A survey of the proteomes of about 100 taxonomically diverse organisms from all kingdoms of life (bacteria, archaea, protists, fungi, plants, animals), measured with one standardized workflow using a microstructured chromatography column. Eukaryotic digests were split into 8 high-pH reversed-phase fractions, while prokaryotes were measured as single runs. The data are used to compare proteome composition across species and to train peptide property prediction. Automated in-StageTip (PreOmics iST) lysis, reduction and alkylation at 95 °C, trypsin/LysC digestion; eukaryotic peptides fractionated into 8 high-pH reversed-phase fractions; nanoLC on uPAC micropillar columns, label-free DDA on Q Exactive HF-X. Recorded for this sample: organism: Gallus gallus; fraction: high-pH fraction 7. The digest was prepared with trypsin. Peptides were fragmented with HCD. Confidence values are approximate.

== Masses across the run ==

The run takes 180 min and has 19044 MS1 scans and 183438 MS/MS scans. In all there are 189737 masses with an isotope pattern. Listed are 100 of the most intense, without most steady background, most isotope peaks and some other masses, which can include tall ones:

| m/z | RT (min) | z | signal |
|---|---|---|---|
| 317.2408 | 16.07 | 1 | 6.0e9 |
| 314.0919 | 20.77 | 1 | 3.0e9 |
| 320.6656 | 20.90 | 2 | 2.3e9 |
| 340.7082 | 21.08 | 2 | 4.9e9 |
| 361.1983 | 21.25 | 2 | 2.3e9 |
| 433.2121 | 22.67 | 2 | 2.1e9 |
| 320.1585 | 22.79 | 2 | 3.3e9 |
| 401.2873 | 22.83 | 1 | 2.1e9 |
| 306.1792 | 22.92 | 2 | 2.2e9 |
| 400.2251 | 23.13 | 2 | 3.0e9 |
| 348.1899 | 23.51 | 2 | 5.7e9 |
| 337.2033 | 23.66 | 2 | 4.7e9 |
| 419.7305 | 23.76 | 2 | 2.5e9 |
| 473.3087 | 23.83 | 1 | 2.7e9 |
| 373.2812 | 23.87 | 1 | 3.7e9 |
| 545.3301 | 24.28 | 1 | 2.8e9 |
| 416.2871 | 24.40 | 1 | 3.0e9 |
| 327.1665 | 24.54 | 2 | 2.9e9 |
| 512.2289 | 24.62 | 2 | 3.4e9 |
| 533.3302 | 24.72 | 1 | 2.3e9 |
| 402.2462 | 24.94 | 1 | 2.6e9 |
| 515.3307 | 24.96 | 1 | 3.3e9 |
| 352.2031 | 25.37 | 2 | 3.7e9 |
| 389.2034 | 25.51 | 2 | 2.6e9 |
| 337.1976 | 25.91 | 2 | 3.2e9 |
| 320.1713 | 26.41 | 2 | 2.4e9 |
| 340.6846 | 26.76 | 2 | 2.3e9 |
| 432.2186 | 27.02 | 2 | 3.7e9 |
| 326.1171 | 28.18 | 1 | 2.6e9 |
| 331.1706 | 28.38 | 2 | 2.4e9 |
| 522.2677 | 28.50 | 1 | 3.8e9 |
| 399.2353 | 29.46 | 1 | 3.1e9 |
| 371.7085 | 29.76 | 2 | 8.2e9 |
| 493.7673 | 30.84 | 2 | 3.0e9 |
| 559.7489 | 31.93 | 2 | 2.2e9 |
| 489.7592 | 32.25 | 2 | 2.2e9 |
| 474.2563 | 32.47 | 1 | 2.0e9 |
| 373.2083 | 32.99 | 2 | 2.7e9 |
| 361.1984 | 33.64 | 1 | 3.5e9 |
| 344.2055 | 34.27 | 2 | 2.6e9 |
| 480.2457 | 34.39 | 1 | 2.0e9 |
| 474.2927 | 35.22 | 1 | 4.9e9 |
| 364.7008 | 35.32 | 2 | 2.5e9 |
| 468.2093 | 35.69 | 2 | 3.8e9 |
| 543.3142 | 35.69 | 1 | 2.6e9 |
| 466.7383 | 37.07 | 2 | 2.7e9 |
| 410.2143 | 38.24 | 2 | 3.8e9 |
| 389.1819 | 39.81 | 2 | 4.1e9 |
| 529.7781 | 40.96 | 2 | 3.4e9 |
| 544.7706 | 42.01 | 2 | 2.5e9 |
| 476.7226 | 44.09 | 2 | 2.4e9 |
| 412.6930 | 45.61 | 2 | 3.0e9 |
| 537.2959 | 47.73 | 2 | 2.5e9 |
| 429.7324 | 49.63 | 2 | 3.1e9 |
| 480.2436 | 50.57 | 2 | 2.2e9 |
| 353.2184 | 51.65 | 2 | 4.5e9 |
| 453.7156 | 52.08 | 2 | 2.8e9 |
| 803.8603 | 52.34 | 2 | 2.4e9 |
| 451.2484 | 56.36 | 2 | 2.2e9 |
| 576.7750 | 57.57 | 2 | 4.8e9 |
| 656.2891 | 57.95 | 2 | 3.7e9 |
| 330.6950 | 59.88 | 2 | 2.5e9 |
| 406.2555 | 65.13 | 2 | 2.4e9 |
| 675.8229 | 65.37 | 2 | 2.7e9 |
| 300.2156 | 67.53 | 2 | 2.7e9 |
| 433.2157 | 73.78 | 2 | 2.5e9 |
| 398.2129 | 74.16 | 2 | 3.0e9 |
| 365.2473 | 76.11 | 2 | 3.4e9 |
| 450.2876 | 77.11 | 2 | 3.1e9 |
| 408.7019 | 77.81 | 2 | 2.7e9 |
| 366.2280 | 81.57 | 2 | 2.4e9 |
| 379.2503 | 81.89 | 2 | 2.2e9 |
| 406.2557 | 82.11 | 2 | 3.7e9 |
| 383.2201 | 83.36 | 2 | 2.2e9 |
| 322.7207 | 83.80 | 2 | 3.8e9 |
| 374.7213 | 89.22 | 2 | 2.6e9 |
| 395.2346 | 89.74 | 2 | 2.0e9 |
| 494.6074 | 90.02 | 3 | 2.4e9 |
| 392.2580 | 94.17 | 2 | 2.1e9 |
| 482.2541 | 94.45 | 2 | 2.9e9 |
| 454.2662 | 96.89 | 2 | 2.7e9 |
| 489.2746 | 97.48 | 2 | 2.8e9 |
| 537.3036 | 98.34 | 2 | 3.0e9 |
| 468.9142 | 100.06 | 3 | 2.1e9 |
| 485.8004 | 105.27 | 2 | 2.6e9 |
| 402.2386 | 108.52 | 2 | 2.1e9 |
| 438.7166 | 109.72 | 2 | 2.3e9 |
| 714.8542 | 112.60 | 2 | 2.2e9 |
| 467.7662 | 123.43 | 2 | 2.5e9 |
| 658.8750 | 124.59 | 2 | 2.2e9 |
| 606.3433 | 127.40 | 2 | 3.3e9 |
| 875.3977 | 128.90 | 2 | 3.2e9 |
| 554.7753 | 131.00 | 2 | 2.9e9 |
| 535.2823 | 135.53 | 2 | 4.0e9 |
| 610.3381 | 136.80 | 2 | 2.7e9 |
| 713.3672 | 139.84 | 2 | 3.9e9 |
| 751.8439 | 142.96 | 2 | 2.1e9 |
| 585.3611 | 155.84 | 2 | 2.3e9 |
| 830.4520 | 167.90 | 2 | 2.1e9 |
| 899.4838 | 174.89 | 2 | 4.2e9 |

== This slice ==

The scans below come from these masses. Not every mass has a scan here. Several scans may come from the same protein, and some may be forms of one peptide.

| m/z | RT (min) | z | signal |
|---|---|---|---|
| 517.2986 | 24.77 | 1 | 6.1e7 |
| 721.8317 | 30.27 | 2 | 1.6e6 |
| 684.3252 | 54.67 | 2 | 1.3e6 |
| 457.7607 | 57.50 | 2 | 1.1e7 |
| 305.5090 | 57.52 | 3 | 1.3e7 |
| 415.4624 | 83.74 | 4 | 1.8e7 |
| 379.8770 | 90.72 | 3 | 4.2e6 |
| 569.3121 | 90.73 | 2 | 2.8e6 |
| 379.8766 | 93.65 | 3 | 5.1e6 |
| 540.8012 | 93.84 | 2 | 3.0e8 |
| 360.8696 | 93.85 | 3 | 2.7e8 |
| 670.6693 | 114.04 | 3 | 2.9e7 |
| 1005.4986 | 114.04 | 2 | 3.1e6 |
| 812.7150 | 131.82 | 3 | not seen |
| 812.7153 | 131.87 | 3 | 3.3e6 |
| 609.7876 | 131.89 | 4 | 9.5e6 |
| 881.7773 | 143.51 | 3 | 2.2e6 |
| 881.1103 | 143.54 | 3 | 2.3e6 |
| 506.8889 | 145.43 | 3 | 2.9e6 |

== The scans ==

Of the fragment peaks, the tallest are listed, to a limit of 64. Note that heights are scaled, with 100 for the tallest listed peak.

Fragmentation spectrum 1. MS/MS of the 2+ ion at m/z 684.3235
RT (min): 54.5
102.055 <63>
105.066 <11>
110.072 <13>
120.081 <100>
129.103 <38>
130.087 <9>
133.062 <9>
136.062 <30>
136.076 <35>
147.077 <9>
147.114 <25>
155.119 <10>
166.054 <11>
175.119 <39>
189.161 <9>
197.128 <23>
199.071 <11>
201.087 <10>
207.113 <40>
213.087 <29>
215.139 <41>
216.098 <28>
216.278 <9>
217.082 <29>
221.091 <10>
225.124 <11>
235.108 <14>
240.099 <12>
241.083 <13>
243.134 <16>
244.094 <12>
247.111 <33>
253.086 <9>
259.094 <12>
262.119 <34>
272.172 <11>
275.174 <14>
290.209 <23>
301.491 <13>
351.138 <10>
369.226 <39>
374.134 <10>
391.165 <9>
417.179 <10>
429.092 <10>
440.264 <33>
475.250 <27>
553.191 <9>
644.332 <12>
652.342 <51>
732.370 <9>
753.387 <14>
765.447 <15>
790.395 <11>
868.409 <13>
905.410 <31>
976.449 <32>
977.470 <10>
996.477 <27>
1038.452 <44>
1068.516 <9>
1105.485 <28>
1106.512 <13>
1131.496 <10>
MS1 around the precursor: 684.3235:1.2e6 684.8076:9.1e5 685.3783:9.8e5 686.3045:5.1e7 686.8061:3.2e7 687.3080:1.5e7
Ion assignments: a1 (102.055); y1 (175.119); a2 (215.139); b2-H2O (225.124); b2 (243.134); y2 (272.172); y3 (369.226); y4 (440.264); y6 (652.342); y7 (753.387); y8 (868.409); y9 (996.477)
Peptide call: ELEQDTPDAPPR, 0.99
Source protein: Bromodomain and PHD finger containing 1 (BRPF1, A0A8V0ZIL8)

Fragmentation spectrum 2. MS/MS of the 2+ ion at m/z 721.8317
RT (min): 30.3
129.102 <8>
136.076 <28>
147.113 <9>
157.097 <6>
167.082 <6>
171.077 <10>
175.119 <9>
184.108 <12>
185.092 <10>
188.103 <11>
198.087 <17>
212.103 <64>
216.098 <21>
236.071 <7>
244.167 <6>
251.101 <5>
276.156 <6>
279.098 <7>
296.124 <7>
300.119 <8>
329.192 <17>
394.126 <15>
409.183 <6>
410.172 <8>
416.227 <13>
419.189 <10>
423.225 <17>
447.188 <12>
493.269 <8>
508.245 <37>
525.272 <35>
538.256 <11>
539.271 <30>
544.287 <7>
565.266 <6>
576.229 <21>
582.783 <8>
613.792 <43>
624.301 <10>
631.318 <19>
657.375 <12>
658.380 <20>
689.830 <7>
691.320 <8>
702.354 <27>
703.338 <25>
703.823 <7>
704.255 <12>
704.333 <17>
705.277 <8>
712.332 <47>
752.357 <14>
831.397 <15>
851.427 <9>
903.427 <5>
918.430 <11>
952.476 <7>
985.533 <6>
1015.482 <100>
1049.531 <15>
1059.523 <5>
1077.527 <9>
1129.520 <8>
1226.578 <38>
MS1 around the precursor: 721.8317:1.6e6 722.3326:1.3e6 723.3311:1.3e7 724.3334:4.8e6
Ion assignments: int SP-CO (157.097); int SP-H2O (167.082); y1 (175.119); int PN-CO (184.108); int SP (185.092); a2 (188.103); b2-H2O (198.087); int PN (212.103); b2 (216.098); b3-NH3 (296.124); y3 (329.192); b4-H2O (409.183); b4-NH3 (410.172); y4 (416.227); y10++ (508.245); y5 (544.287); y11++ (565.266); y12++ (613.792); y6 (631.318); y7 (702.354); parent-H2O++ (712.332); y8 (831.397); y9 (918.430); y10 (1015.482); y11 (1129.520); y12 (1226.578)
Peptide call: QSPNPSEASQSPGR isolated at M+1, 0.90
Source protein: Bromodomain and PHD finger containing 1 (BRPF1, A0A8V0ZIL8)

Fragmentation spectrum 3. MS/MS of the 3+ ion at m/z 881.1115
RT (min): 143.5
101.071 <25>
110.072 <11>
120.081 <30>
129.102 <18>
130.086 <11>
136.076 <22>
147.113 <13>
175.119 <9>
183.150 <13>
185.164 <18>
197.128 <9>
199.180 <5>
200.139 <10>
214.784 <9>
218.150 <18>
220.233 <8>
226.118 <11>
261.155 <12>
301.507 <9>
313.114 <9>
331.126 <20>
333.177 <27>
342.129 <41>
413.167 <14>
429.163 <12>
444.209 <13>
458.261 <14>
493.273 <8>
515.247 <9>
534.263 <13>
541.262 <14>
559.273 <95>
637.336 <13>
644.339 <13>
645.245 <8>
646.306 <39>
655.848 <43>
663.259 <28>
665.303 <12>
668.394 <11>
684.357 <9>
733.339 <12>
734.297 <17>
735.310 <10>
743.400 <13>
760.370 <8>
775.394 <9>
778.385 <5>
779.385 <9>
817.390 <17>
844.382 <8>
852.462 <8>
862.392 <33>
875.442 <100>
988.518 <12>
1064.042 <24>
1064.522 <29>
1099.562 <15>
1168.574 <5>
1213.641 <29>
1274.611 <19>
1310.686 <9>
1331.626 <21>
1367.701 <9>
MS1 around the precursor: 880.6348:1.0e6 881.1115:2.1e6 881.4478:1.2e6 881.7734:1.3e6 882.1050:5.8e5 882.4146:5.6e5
Ion assignments: imm(Q) (101.071); imm(H) (110.072); y1 (175.119); int APG (226.118); b3-H2O (313.114); b3 (331.126); b4 (444.209); b5 (515.247); y5 (534.263); y12++ (655.848); y6 (665.303); y13++ (684.357); y7-H2O (760.370); y7 (778.385); y8 (875.442); y9 (988.518); y21++ (1064.042); y22++ (1099.562); y11 (1213.641); b13 (1274.611); y12 (1310.686); b14 (1331.626); y13 (1367.701)
Peptide call: DSQIAPGHGNSPIGPPQLPIMGSSQR, 0.90
Source protein: Bromodomain and PHD finger containing 1 (BRPF1, A0A8V0ZIL8)

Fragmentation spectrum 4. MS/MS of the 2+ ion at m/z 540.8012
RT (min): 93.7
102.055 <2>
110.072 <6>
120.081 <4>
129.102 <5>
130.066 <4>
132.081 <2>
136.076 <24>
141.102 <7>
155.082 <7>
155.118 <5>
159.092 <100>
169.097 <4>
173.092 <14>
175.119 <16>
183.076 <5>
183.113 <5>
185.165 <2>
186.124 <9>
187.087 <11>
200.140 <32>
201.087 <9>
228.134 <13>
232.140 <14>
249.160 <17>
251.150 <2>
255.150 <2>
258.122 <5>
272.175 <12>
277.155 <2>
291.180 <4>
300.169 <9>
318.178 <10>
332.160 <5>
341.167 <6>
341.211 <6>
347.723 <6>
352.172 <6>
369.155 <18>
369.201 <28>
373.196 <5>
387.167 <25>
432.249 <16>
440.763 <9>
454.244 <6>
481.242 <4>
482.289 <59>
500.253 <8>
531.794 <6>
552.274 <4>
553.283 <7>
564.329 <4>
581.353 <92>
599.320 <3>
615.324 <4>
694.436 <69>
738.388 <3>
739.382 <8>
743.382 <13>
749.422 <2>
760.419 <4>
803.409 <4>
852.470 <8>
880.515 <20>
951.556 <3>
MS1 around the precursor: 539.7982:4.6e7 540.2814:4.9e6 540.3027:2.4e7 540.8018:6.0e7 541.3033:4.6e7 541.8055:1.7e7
Ion assignments: a1 (102.055); imm(H) (110.072); imm(W) (159.092); a2 (173.092); y1 (175.119); b2-H2O (183.076); b2 (201.087); y2 (232.140); int IH (251.150); int AW (258.122); int WL-CO (272.175); y5++ (291.180); int WL (300.169); y6++ (347.723); y3-NH3 (352.172); b3-H2O (369.155); y3 (369.201); b3 (387.167); y7-NH3++ (432.249); y7++ (440.763); y4 (482.289); b4 (500.253); parent-H2O++ (531.794); y5-NH3 (564.329); y5 (581.353); b5 (599.320); y6 (694.436); y7 (880.515); y8 (951.556)
Peptide call: EAWLVIHGR, 0.99
Source protein: Cytochrome b5 type B (CYB5B, A0A8V0XSW8)

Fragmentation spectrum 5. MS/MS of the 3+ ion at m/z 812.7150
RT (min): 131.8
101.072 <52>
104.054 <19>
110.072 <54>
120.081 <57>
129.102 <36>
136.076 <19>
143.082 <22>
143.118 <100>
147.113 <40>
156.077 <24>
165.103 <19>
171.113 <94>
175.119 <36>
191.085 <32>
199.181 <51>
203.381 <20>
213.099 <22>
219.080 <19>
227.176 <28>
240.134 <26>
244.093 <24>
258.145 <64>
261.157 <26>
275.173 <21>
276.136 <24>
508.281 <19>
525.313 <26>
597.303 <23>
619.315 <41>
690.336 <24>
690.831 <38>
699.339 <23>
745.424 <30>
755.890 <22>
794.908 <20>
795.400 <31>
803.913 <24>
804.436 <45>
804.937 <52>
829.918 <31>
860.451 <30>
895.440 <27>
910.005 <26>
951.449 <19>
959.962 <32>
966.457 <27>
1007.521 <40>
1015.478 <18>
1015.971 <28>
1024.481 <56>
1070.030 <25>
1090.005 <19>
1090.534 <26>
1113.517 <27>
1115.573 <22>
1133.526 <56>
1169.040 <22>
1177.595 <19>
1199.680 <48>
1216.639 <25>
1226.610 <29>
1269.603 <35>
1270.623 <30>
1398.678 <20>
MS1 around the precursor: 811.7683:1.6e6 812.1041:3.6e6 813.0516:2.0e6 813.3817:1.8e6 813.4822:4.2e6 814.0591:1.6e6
Ion assignments: imm(Q) (101.072); imm(M) (104.054); imm(H) (110.072); imm(F) (120.081); y1-H2O (129.102); imm(Y) (136.076); a2 (143.118); y1 (147.113); b2 (171.113); int SM-CO (191.085); int SM (219.080); b3-H2O (240.134); b3 (258.145); y2 (275.173); y4 (525.313); y14++ (829.918); y15++ (895.440); y16-NH3++ (951.449); y16++ (959.962); y17-H2O++ (1015.478); y17-NH3++ (1015.971); y17++ (1024.481); y18++ (1090.005); y19++ (1133.526); y20++ (1169.040); y10 (1216.639)
Peptide call: VASMEEMASFHTDAYLQHLQK, 0.99
Source protein: Histone deacetylase 8 (HDAC8, Q0VCB2, Bos taurus)

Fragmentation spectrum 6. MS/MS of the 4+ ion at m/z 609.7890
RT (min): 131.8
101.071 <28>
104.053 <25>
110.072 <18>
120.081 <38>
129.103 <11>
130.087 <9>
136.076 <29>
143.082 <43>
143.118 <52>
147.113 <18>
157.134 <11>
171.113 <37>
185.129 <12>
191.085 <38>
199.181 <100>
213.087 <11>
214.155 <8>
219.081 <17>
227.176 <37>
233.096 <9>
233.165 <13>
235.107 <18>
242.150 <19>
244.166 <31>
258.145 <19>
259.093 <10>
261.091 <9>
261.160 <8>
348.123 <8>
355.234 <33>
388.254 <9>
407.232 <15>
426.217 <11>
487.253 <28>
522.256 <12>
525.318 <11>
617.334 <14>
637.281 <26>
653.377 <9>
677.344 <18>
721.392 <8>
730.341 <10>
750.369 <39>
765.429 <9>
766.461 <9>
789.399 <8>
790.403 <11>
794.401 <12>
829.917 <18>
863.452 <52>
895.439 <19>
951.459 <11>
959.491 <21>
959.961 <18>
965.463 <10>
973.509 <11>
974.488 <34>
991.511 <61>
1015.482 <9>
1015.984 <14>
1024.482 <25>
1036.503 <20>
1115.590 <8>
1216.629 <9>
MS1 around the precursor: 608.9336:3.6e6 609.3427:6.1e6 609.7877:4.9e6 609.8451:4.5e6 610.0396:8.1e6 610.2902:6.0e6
The same neutral mass as scan 5, at another charge and at about the same time. Recurring here: scan 5's b3, y1, y4, y10, y14++, y15++, y16++ and y17++.
Ion assignments: imm(Q) (101.071); imm(M) (104.053); imm(H) (110.072); imm(F) (120.081); y1-H2O (129.103); y1-NH3 (130.087); imm(Y) (136.076); a2 (143.118); y1 (147.113); b2 (171.113); b3 (258.145); int SME (348.123); y3 (388.254); y4 (525.318); y5 (653.377); y11++ (677.344); y6 (766.461); y13++ (794.401); y14++ (829.917); y15++ (895.439); y16-NH3++ (951.459); y16++ (959.961); y17-H2O++ (1015.482); y17-NH3++ (1015.984); y17++ (1024.482); y9 (1115.590); y10 (1216.629)
Peptide call: VASMEEMASFHTDAYLQHLQK, 0.99
Source protein: Histone deacetylase 8 (HDAC8, Q0VCB2, Bos taurus)
Another precursor seems to contribute: IIQLLDDYPK [z=2] - b2 (227.176); y2 (244.166); b3 (355.234); y3 (407.232); y4 (522.256); y5 (637.281); y6 (750.369); y7 (863.452); y8 (991.511)

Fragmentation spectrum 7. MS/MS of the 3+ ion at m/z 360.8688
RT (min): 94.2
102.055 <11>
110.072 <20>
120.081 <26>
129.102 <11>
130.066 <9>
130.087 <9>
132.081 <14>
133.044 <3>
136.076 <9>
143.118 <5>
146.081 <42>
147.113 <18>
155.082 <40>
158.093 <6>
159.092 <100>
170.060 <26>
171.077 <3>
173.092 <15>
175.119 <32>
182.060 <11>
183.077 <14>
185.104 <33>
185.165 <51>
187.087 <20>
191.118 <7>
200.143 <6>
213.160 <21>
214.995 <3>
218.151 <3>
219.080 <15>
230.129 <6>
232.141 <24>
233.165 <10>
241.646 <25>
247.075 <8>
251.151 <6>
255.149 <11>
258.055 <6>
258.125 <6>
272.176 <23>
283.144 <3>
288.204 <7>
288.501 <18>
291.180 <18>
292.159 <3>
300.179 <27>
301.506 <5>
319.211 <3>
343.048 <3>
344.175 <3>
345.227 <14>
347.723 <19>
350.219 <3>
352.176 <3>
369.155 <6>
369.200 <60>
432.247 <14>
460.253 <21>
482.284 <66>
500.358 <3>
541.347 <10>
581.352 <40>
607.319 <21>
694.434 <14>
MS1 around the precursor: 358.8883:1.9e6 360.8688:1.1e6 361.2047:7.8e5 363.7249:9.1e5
The same neutral mass as scan 4, at another charge and at about the same time. Recurring here: that scan's y1, y2, y3, y4, y5, y5++, y6 and y6++.
Ion assignments: a1 (102.055); imm(H) (110.072); y1-NH3 (158.093); imm(W) (159.092); a2 (173.092); y1 (175.119); b2-H2O (183.077); y3++ (185.104); int LV-CO (185.165); int LV (213.160); int AW-CO (230.129); y2 (232.141); y4++ (241.646); int IH (251.151); int AW (258.125); y5++ (291.180); y6++ (347.723); int VIH (350.219); y3-NH3 (352.176); b3-H2O (369.155); y3 (369.200); y7-NH3++ (432.247); y4 (482.284); y5 (581.352); y6 (694.434)
Peptide call: EAWLVIHGR, 0.99
Source protein: Cytochrome b5 type B (CYB5B, A0A8V0XSW8)

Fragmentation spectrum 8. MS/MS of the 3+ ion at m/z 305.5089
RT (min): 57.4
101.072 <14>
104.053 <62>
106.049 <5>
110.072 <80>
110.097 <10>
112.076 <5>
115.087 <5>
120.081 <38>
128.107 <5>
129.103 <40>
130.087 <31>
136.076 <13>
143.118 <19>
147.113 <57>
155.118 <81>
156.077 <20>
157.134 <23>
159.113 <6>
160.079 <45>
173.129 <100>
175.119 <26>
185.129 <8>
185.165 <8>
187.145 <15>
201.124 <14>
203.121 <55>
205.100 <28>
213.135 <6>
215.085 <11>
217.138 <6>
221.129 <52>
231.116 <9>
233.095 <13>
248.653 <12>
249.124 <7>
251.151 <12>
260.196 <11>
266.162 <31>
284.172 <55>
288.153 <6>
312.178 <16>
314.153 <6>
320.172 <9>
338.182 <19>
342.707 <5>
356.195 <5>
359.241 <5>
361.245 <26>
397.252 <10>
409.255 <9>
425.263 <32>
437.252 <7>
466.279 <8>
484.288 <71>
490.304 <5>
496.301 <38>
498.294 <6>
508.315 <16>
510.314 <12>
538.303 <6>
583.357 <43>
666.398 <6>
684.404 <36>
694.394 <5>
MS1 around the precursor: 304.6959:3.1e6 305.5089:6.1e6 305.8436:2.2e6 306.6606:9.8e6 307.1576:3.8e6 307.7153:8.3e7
Ion assignments: imm(M) (104.053); imm(H) (110.072); y1-H2O (129.103); y1-NH3 (130.087); y1 (147.113); a2 (203.121); b2 (231.116); y2-H2O (266.162); y2 (284.172); int TVS (288.153); b3-H2O (314.153); int SLH-H2O (320.172); int SLH (338.182); y6++ (342.707); y3 (397.252); int VSLH (437.252); y4-H2O (466.279); y4 (484.288); y5 (583.357); y6-H2O (666.398); y6 (684.404)
Peptide call: VMTVSLHK, 0.99
Source protein: Histone deacetylase 8 (HDAC8, Q0VCB2, Bos taurus)

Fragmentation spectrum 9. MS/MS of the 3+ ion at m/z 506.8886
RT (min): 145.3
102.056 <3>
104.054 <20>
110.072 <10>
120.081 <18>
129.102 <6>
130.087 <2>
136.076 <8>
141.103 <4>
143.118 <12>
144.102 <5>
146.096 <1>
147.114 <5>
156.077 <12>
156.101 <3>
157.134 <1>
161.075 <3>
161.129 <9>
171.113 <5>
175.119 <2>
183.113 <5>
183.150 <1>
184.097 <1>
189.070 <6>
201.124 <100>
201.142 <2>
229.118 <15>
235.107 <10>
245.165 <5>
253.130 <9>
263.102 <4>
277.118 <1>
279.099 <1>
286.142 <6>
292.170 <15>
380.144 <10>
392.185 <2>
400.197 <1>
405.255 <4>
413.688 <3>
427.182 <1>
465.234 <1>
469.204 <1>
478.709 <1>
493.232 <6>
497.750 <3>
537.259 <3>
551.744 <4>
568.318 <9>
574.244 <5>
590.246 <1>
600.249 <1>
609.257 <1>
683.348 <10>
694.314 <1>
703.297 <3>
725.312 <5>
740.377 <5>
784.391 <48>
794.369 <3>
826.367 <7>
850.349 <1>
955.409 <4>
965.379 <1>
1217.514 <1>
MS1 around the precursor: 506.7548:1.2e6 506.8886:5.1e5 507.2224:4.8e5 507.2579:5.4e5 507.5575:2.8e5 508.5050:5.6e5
Ion assignments: imm(E) (102.056); imm(M) (104.054); imm(H) (110.072); imm(F) (120.081); y1 (156.077); a2 (161.075); b2 (189.070); y2 (253.130); int GID (286.142); y3 (400.197); y7++ (413.688); y8-H2O++ (469.204); y4 (537.259); y9++ (551.744); y10-H2O++ (600.249); y10++ (609.257); y12++ (694.314); y6 (725.312); y7 (826.367); y8 (955.409); y10 (1217.514)
Peptide call: MGIDFETGMHFPH, 0.99
Source protein: Bromodomain and PHD finger containing 1 (BRPF1, A0A8V0ZIL8)

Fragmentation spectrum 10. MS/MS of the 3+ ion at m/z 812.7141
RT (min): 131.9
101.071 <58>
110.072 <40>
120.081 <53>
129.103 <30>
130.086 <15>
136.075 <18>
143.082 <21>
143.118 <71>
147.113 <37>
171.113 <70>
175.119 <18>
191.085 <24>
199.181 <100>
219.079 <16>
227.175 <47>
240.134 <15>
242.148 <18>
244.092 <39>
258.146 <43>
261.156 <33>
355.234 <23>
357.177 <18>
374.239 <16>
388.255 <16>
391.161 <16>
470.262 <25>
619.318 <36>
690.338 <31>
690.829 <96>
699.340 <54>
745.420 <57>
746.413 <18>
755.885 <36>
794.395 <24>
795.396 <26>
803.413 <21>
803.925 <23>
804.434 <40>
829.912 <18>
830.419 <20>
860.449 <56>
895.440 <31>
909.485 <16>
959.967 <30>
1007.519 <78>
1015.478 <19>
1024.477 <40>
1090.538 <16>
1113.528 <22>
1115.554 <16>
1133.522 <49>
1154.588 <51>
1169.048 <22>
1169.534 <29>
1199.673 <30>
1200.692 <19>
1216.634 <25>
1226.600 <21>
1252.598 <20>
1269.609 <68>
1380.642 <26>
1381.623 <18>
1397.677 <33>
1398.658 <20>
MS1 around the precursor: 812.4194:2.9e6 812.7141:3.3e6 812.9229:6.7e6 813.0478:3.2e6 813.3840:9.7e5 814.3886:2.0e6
The same precursor as scan 5 and at about the same time. The peaks in common include that scan's y1, y10, y14++, y15++, y16++, y17++, y19++ and y20++.
Ion assignments: imm(Q) (101.071); imm(H) (110.072); imm(F) (120.081); y1-H2O (129.103); y1-NH3 (130.086); imm(Y) (136.075); a2 (143.118); y1 (147.113); b2 (171.113); b3-H2O (240.134); b3 (258.146); y3 (388.255); y13++ (794.395); y14++ (829.912); y14++ isotope (830.419); y15++ (895.440); y16++ (959.967); y17-H2O++ (1015.478); y17++ (1024.477); y19++ (1133.522); y20++ (1169.048); y10 (1216.634)
Peptide call: VASMEEMASFHTDAYLQHLQK, 0.99
Source protein: Histone deacetylase 8 (HDAC8, Q0VCB2, Bos taurus)

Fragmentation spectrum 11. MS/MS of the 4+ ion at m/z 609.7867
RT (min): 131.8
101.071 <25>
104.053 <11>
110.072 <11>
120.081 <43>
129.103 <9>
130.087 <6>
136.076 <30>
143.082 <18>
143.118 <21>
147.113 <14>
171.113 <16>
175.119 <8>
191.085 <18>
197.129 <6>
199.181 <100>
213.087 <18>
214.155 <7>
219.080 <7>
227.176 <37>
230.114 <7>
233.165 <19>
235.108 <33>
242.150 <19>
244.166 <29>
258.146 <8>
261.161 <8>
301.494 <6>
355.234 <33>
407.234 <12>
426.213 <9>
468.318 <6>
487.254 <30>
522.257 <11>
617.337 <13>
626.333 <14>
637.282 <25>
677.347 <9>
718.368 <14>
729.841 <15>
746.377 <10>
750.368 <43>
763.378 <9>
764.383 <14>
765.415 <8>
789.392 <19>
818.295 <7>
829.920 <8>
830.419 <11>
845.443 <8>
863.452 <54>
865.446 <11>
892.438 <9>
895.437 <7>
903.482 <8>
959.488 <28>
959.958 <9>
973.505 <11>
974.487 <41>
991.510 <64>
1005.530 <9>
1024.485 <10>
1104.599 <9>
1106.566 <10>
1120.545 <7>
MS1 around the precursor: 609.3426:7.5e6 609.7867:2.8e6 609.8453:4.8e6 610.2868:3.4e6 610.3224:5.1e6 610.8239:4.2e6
The same neutral mass as scan 10, at another charge and at about the same time. Recurring here: that scan's b2, b3, y1, y14++, y15++, y16++ and y17++.
Ion assignments: imm(Q) (101.071); imm(M) (104.053); imm(H) (110.072); imm(F) (120.081); y1-H2O (129.103); y1-NH3 (130.087); imm(Y) (136.076); a2 (143.118); y1 (147.113); b2 (171.113); b3 (258.146); y11++ (677.347); y14++ (829.920); y14++ isotope (830.419); y15++ (895.437); y16++ (959.958); y17++ (1024.485)
Peptide call: VASMEEMASFHTDAYLQHLQK, 0.90
Source protein: Histone deacetylase 8 (HDAC8, Q0VCB2, Bos taurus)
Another precursor seems to contribute: IIQLLDDYPK [z=2] - b2 (227.176); y2 (244.166); b3 (355.234); b4 (468.318); y4 (522.257); y5 (637.282); y6 (750.368); y7 (863.452); y8 (991.510); y9 (1104.599)

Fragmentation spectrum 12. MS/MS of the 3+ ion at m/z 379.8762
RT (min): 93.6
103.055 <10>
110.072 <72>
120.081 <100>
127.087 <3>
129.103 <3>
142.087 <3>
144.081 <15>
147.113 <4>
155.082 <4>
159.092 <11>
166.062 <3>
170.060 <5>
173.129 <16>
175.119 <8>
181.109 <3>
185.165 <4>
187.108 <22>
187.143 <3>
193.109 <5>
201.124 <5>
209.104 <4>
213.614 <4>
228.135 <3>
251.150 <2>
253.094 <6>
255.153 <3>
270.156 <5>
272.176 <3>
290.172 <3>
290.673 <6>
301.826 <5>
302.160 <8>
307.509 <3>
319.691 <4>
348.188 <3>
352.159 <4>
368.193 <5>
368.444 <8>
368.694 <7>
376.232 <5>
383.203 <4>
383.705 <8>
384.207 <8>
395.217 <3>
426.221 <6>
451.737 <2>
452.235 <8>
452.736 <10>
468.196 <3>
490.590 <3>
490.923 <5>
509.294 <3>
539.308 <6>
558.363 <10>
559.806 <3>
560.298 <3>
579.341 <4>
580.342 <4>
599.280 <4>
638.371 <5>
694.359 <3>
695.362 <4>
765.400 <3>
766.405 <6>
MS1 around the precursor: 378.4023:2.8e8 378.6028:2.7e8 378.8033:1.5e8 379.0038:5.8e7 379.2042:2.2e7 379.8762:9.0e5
Against scan 4, this peptide measures about 57.02 Da heavier. Shared peaks include that scan's y1. Moved by the same mass, divided by the ion's charge: scan 4's y3 to 426.221, y4 to 539.308, y5 to 638.371, y5++ to 319.691, y6++ to 376.232.
Ion assignments: imm(H) (110.072); imm(W) (159.092); y1 (175.119); y3++ (213.614); y4++ (270.156); y5++ (319.691); y6++ (376.232); y3 (426.221); y4 (539.308); y5 (638.371)
Peptide call: EAWLVIH(cam)GR, 0.55
Source protein: Cytochrome b5 type B (CYB5B, A0A8V0XSW8), if the peptide is right

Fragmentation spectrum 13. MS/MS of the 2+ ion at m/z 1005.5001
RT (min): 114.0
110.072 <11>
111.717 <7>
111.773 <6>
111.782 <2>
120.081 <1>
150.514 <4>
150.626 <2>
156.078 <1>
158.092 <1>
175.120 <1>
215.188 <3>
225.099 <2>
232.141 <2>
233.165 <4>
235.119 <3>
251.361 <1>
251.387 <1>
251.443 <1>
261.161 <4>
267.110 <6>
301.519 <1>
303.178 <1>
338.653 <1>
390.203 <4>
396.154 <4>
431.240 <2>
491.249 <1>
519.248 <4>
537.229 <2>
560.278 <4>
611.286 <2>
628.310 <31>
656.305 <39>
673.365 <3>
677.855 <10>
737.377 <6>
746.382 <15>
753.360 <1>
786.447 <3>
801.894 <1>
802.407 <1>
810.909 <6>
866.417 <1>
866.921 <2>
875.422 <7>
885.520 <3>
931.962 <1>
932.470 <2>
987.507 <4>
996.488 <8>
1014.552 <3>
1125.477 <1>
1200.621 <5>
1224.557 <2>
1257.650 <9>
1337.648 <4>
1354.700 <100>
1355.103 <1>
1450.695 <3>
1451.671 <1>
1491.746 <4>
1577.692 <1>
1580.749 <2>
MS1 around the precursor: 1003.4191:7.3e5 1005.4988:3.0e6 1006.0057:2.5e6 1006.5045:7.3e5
Ion assignments: imm(H) (110.072); imm(F) (120.081); y1-NH3 (158.092); y1 (175.120); y2 (232.141); a2 (233.165); int HP (235.119); b2 (261.161); int EH (267.110); y3 (303.178); b3 (390.203); int EEH (396.154); y4 (431.240); a4 (491.249); b4 (519.248); y5 (560.278); a5 (628.310); b5 (656.305); y6 (673.365); y13++ (677.855); y14-H2O++ (737.377); y14++ (746.382); b6 (753.360); y7 (786.447); y15-H2O++ (801.894); y15++ (810.909); y16-H2O++ (866.417); y16-NH3++ (866.921); y16++ (875.422); y8 (885.520); y17++ (931.962); y17++ isotope (932.470); parent-H2O++ (996.488); y9 (1014.552); b10 (1125.477); y11 (1200.621); b11 (1224.557); y12 (1257.650); b12 (1337.648); y13 (1354.700); y14 (1491.746)
Peptide call: FLEEHPGGEEVLLEQAGR, 0.99
Source protein: Cytochrome b5 type B (CYB5B, A0A8V0XSW8)

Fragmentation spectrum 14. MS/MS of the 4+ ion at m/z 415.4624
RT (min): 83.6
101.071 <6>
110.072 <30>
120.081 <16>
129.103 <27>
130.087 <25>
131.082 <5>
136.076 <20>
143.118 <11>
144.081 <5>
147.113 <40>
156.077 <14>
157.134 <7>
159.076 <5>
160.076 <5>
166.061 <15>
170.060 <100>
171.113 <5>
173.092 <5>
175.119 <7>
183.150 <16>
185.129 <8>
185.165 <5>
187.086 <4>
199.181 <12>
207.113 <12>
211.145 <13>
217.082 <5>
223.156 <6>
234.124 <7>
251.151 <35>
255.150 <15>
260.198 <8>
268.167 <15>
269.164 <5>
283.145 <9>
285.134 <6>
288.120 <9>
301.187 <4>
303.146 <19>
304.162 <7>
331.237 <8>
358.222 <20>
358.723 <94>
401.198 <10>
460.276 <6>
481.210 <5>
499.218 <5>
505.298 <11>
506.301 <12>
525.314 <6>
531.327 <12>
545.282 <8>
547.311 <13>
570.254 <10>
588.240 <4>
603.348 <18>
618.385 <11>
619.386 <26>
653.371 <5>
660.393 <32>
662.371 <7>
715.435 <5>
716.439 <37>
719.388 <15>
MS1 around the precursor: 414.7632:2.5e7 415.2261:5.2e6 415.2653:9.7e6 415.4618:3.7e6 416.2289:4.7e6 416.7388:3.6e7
Relative to scan 6, the neutral mass is about 777.31 Da lighter. Shared peaks include that scan's y1, y4 and y5.
Ion assignments: imm(Q) (101.071); imm(H) (110.072); imm(F) (120.081); y1-H2O (129.103); y1-NH3 (130.087); a2 (131.082); imm(Y) (136.076); y1 (147.113); b2 (159.076); y4 (525.314); y5 (653.371)
Peptide call: ASFHTDAYLQHLQK, 0.75
Source protein: Histone deacetylase 8 (HDAC8, Q0VCB2, Bos taurus), if the peptide is right

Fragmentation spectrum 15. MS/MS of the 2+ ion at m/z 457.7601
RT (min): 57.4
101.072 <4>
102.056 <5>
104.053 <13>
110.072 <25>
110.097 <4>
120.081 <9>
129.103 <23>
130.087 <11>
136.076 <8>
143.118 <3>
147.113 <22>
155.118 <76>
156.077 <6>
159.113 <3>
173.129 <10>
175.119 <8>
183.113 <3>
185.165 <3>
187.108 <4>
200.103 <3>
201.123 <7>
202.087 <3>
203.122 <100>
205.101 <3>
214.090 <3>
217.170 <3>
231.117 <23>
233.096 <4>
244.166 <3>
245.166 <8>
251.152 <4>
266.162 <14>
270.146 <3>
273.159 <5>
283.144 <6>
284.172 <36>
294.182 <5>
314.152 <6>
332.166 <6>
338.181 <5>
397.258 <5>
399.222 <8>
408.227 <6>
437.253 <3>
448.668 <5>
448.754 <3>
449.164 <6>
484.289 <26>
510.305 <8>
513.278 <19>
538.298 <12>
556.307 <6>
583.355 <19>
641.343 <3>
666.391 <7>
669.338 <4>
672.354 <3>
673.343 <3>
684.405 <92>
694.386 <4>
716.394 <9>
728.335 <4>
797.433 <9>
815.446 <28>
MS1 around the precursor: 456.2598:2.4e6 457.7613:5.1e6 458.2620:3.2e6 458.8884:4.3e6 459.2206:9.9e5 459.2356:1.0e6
The same neutral mass as scan 8, in a different charge state and at about the same time. Shared peaks include scan 8's b2, y1, y2, y3, y4, y5 and y6.
Ion assignments: imm(M) (104.053); imm(H) (110.072); y1-H2O (129.103); y1-NH3 (130.087); y1 (147.113); int VS-CO (159.113); int TV-CO (173.129); int TV-H2O (183.113); int VS (187.108); int TV (201.123); a2 (203.122); int MT-CO (205.101); b2 (231.117); int MT (233.096); int LH (251.152); y2-H2O (266.162); y2 (284.172); b3-H2O (314.152); b3 (332.166); int SLH (338.181); y3 (397.258); y7-H2O++ (399.222); y7++ (408.227); int VSLH (437.253); parent-H2O++ (448.754); y4 (484.289); y5 (583.355); y6-H2O (666.391); y6 (684.405); y7-H2O (797.433); y7 (815.446)
Peptide call: VMTVSLHK, 0.99
Source protein: Histone deacetylase 8 (HDAC8, Q0VCB2, Bos taurus)

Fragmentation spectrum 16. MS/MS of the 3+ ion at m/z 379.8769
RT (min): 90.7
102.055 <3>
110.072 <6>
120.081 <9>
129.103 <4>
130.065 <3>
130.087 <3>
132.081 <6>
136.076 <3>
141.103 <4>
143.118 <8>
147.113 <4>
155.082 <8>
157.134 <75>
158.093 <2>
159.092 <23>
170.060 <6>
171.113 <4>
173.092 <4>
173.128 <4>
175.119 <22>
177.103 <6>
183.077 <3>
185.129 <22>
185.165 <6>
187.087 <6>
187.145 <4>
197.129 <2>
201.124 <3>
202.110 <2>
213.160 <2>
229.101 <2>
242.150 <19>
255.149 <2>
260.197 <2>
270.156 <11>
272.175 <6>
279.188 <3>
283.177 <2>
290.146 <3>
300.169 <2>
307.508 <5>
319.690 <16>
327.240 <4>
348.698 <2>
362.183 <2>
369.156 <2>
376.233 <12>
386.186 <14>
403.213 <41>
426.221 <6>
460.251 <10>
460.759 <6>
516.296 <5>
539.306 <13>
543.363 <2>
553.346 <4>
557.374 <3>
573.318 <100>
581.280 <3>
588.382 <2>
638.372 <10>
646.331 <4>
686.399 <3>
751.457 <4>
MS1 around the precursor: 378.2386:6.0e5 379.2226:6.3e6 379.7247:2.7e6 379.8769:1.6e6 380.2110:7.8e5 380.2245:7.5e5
Relative to scan 4, this peptide measures about 57.02 Da heavier. Recurring here: scan 4's y1. Moved by the same mass, divided by the ion's charge: scan 4's y3 to 426.221, y4 to 539.306, y5 to 638.372, y5++ to 319.690, y6 to 751.457.
Ion assignments: a1 (102.055); imm(H) (110.072); y1-NH3 (158.093); imm(W) (159.092); a2 (173.092); y1 (175.119); b2-H2O (183.077); y4++ (270.156); y5++ (319.690); b3-H2O (369.156); y6++ (376.233); y3 (426.221); y7-NH3++ (460.759); y4 (539.306); y5 (638.372); y6 (751.457)
Peptide call: EAWLVIH(cam)GR, 0.75
Source protein: Cytochrome b5 type B (CYB5B, A0A8V0XSW8), if the peptide is right

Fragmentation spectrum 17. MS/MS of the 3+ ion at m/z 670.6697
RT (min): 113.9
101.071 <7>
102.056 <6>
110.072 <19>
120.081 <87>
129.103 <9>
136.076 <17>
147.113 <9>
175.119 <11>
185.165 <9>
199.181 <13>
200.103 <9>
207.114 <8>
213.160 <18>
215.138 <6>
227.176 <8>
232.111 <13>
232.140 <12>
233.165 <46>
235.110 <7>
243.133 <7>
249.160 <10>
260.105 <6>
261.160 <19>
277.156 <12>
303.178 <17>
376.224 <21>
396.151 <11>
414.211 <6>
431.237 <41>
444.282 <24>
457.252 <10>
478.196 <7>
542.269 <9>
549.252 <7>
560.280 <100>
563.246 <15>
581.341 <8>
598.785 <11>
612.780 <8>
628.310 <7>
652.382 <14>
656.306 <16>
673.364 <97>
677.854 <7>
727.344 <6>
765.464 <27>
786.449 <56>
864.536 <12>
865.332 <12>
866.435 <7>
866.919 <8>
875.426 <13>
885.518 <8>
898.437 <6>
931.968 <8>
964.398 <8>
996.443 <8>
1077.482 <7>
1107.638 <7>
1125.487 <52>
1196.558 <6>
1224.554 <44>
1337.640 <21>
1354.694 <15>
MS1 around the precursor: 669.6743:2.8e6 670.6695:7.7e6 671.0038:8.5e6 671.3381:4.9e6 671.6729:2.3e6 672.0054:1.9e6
Same neutral mass as scan 13, in a different charge state and at about the same time. Recurring here: that scan's y5, y6, y7, y8, y13, y13++, y16++ and y17++.
Ion assignments: imm(Q) (101.071); imm(E) (102.056); imm(H) (110.072); imm(F) (120.081); y1 (175.119); int VL-CO (185.165); int LL-CO (199.181); int QA (200.103); int VL (213.160); int LE-CO (215.138); int LL (227.176); y2 (232.140); a2 (233.165); int LE (243.133); b2 (261.160); y3 (303.178); int EEH (396.151); y4-NH3 (414.211); y4 (431.237); y5-H2O (542.269); y5 (560.280); b10++ (563.246); b11++ (612.780); a5 (628.310); b5 (656.306); y6 (673.364); y13++ (677.854); y7 (786.449); y16-NH3++ (866.919); y16++ (875.426); y8 (885.518); y17++ (931.968); b9 (996.443); b10 (1125.487); a11 (1196.558); b11 (1224.554); b12 (1337.640); y13 (1354.694)
Peptide call: FLEEHPGGEEVLLEQAGR, 0.99
Source protein: Cytochrome b5 type B (CYB5B, A0A8V0XSW8)

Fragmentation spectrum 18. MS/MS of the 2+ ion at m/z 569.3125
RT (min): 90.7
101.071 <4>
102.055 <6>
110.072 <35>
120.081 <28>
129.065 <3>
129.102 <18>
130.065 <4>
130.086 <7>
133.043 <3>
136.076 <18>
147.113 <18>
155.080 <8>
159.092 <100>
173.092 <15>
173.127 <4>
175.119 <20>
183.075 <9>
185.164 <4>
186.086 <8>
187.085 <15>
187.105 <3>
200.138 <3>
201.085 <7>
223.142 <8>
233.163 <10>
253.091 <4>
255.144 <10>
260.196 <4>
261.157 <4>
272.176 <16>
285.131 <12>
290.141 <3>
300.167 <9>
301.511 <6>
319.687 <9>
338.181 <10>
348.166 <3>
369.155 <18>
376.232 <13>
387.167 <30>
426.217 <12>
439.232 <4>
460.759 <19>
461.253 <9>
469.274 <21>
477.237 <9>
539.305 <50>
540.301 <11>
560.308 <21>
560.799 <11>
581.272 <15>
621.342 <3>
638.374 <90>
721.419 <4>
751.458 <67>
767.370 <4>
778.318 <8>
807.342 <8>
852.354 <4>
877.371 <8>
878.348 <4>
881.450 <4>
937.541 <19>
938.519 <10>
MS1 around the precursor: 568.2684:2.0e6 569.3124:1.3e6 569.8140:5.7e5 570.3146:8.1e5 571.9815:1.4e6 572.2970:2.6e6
Relative to scan 4, the neutral mass is about 57.02 Da heavier. Recurring here: scan 4's b2, b3 and y1. Moved by the same mass, divided by the ion's charge: scan 4's y3 to 426.217, y4 to 539.305, y5 to 638.374, y5++ to 319.687, y6 to 751.458.
Ion assignments: a1 (102.055); imm(H) (110.072); imm(W) (159.092); a2 (173.092); y1 (175.119); b2-H2O (183.075); b2 (201.085); y5++ (319.687); b3-H2O (369.155); y6++ (376.232); b3 (387.167); y3 (426.217); y7-NH3++ (460.759); y7++ (469.274); y4 (539.305); parent-H2O++ (560.308); parent-NH3++ (560.799); y5-NH3 (621.342); y5 (638.374); y6 (751.458); y7 (937.541)
Peptide call: EAWLVIH(cam)GR, 0.75
Source protein: Cytochrome b5 type B (CYB5B, A0A8V0XSW8), if the peptide is right

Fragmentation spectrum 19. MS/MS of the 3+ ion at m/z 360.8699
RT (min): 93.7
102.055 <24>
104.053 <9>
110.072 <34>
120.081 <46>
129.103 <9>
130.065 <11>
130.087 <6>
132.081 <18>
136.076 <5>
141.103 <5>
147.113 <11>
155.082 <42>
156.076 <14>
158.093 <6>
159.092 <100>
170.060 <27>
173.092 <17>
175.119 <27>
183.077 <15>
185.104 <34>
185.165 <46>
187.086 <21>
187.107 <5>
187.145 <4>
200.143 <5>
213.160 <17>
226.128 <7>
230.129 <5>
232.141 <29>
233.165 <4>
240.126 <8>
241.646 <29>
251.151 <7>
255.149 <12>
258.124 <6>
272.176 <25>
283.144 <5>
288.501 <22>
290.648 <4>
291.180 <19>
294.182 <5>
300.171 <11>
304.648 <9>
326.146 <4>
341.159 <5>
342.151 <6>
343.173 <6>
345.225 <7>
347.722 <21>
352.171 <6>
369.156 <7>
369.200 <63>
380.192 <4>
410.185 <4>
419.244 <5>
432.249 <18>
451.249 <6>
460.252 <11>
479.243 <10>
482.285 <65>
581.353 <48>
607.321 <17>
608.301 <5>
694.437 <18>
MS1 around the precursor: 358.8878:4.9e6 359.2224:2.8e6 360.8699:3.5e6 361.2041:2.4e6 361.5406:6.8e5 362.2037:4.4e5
Same neutral mass as scan 4, at another charge and at about the same time. Shared peaks include scan 4's y1, y2, y3, y4, y5, y5++, y6 and y6++.
Ion assignments: a1 (102.055); imm(H) (110.072); y1-NH3 (158.093); imm(W) (159.092); a2 (173.092); y1 (175.119); b2-H2O (183.077); y3++ (185.104); int LV-CO (185.165); int LV (213.160); int AW-CO (230.129); y2 (232.141); y4++ (241.646); int IH (251.151); int AW (258.124); int WL-CO (272.176); y5++ (291.180); int WL (300.171); y6++ (347.722); y3-NH3 (352.171); b3-H2O (369.156); y3 (369.200); y7-NH3++ (432.249); y4 (482.285); y5 (581.353); y6 (694.437)
Peptide call: EAWLVIHGR, 0.99
Source protein: Cytochrome b5 type B (CYB5B, A0A8V0XSW8)

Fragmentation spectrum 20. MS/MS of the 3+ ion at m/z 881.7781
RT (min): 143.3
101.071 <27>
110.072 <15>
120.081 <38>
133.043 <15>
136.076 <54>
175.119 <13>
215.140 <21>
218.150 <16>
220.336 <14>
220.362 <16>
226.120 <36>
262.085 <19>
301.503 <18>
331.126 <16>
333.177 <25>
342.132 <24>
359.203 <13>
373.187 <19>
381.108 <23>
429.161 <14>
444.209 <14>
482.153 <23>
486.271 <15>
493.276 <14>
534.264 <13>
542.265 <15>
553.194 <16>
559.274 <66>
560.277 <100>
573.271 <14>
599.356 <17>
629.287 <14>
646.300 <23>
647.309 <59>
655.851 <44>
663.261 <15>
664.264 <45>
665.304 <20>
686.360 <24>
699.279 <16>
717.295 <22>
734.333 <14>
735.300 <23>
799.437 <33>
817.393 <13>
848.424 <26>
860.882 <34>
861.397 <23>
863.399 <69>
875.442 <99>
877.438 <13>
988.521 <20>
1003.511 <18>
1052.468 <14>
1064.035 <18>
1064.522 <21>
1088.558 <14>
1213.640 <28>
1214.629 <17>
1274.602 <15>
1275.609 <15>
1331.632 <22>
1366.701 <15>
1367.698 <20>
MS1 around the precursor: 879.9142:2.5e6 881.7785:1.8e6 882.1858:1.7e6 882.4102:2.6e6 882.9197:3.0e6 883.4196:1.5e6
Ion assignments: imm(Q) (101.071); imm(H) (110.072); y1 (175.119); int APG (226.120); b3 (331.126); y3-NH3 (373.187); b4 (444.209); y5 (534.264); int PIMGSS (573.271); b13-NH3++ (629.287); y12++ (655.851); y6 (665.304); b9 (863.399); y8 (875.442); y9 (988.521); y21++ (1064.035); y11 (1213.640); b13 (1274.602); b13 isotope (1275.609); b14 (1331.632); y13 (1367.698)
Peptide call: DSQIAPGHGNSPIGPPQLPIMGSSQR isolated at M+2, 0.90
Source protein: Bromodomain and PHD finger containing 1 (BRPF1, A0A8V0ZIL8)

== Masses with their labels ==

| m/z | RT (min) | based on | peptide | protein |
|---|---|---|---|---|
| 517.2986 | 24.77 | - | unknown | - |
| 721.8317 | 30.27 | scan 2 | QSPNPSEASQSPGR isolated at M+1 | BRPF1 |
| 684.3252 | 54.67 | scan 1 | ELEQDTPDAPPR | BRPF1 |
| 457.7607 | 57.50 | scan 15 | VMTVSLHK | HDAC8 |
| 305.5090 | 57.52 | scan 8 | VMTVSLHK | HDAC8 |
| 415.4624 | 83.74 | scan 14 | ASFHTDAYLQHLQK (uncertain) | HDAC8, if the peptide is right |
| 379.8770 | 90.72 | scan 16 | EAWLVIH(cam)GR (uncertain) | CYB5B, if the peptide is right |
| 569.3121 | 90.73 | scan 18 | EAWLVIH(cam)GR (uncertain) | CYB5B, if the peptide is right |
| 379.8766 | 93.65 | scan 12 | EAWLVIH(cam)GR (uncertain) | CYB5B, if the peptide is right |
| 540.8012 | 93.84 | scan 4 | EAWLVIHGR | CYB5B |
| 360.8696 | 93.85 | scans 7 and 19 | EAWLVIHGR | CYB5B |
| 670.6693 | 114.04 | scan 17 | FLEEHPGGEEVLLEQAGR | CYB5B |
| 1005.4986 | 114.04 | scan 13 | FLEEHPGGEEVLLEQAGR | CYB5B |
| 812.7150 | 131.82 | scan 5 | VASMEEMASFHTDAYLQHLQK | HDAC8 |
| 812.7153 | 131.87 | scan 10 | VASMEEMASFHTDAYLQHLQK | HDAC8 |
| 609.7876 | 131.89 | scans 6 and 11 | VASMEEMASFHTDAYLQHLQK | HDAC8 |
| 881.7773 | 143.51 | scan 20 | DSQIAPGHGNSPIGPPQLPIMGSSQR isolated at M+2 | BRPF1 |
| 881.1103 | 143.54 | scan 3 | DSQIAPGHGNSPIGPPQLPIMGSSQR | BRPF1 |
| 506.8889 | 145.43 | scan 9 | MGIDFETGMHFPH | BRPF1 |

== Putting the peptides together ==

- Scans 1, 2, 3, 9 and 20: 4 peptides of Bromodomain and PHD finger containing 1 (BRPF1, A0A8V0ZIL8). These scans cover residues 76-89, 190-201, 744-756 and 919-944 of its 1225 residues.
- Scans 4, 7, 13, 17 and 19: 2 peptides of Cytochrome b5 type B (CYB5B, A0A8V0XSW8). These scans cover residues 34-42 and 49-66 of its 144 residues. Scans 12, 16 and 18 may belong here too.
- Scans 5, 6, 8, 10, 11 and 15: 2 peptides of Histone deacetylase 8 (HDAC8, Q0VCB2, Bos taurus). These scans cover residues 61-81 and 195-202 of its 377 residues. Scan 14 may belong here too.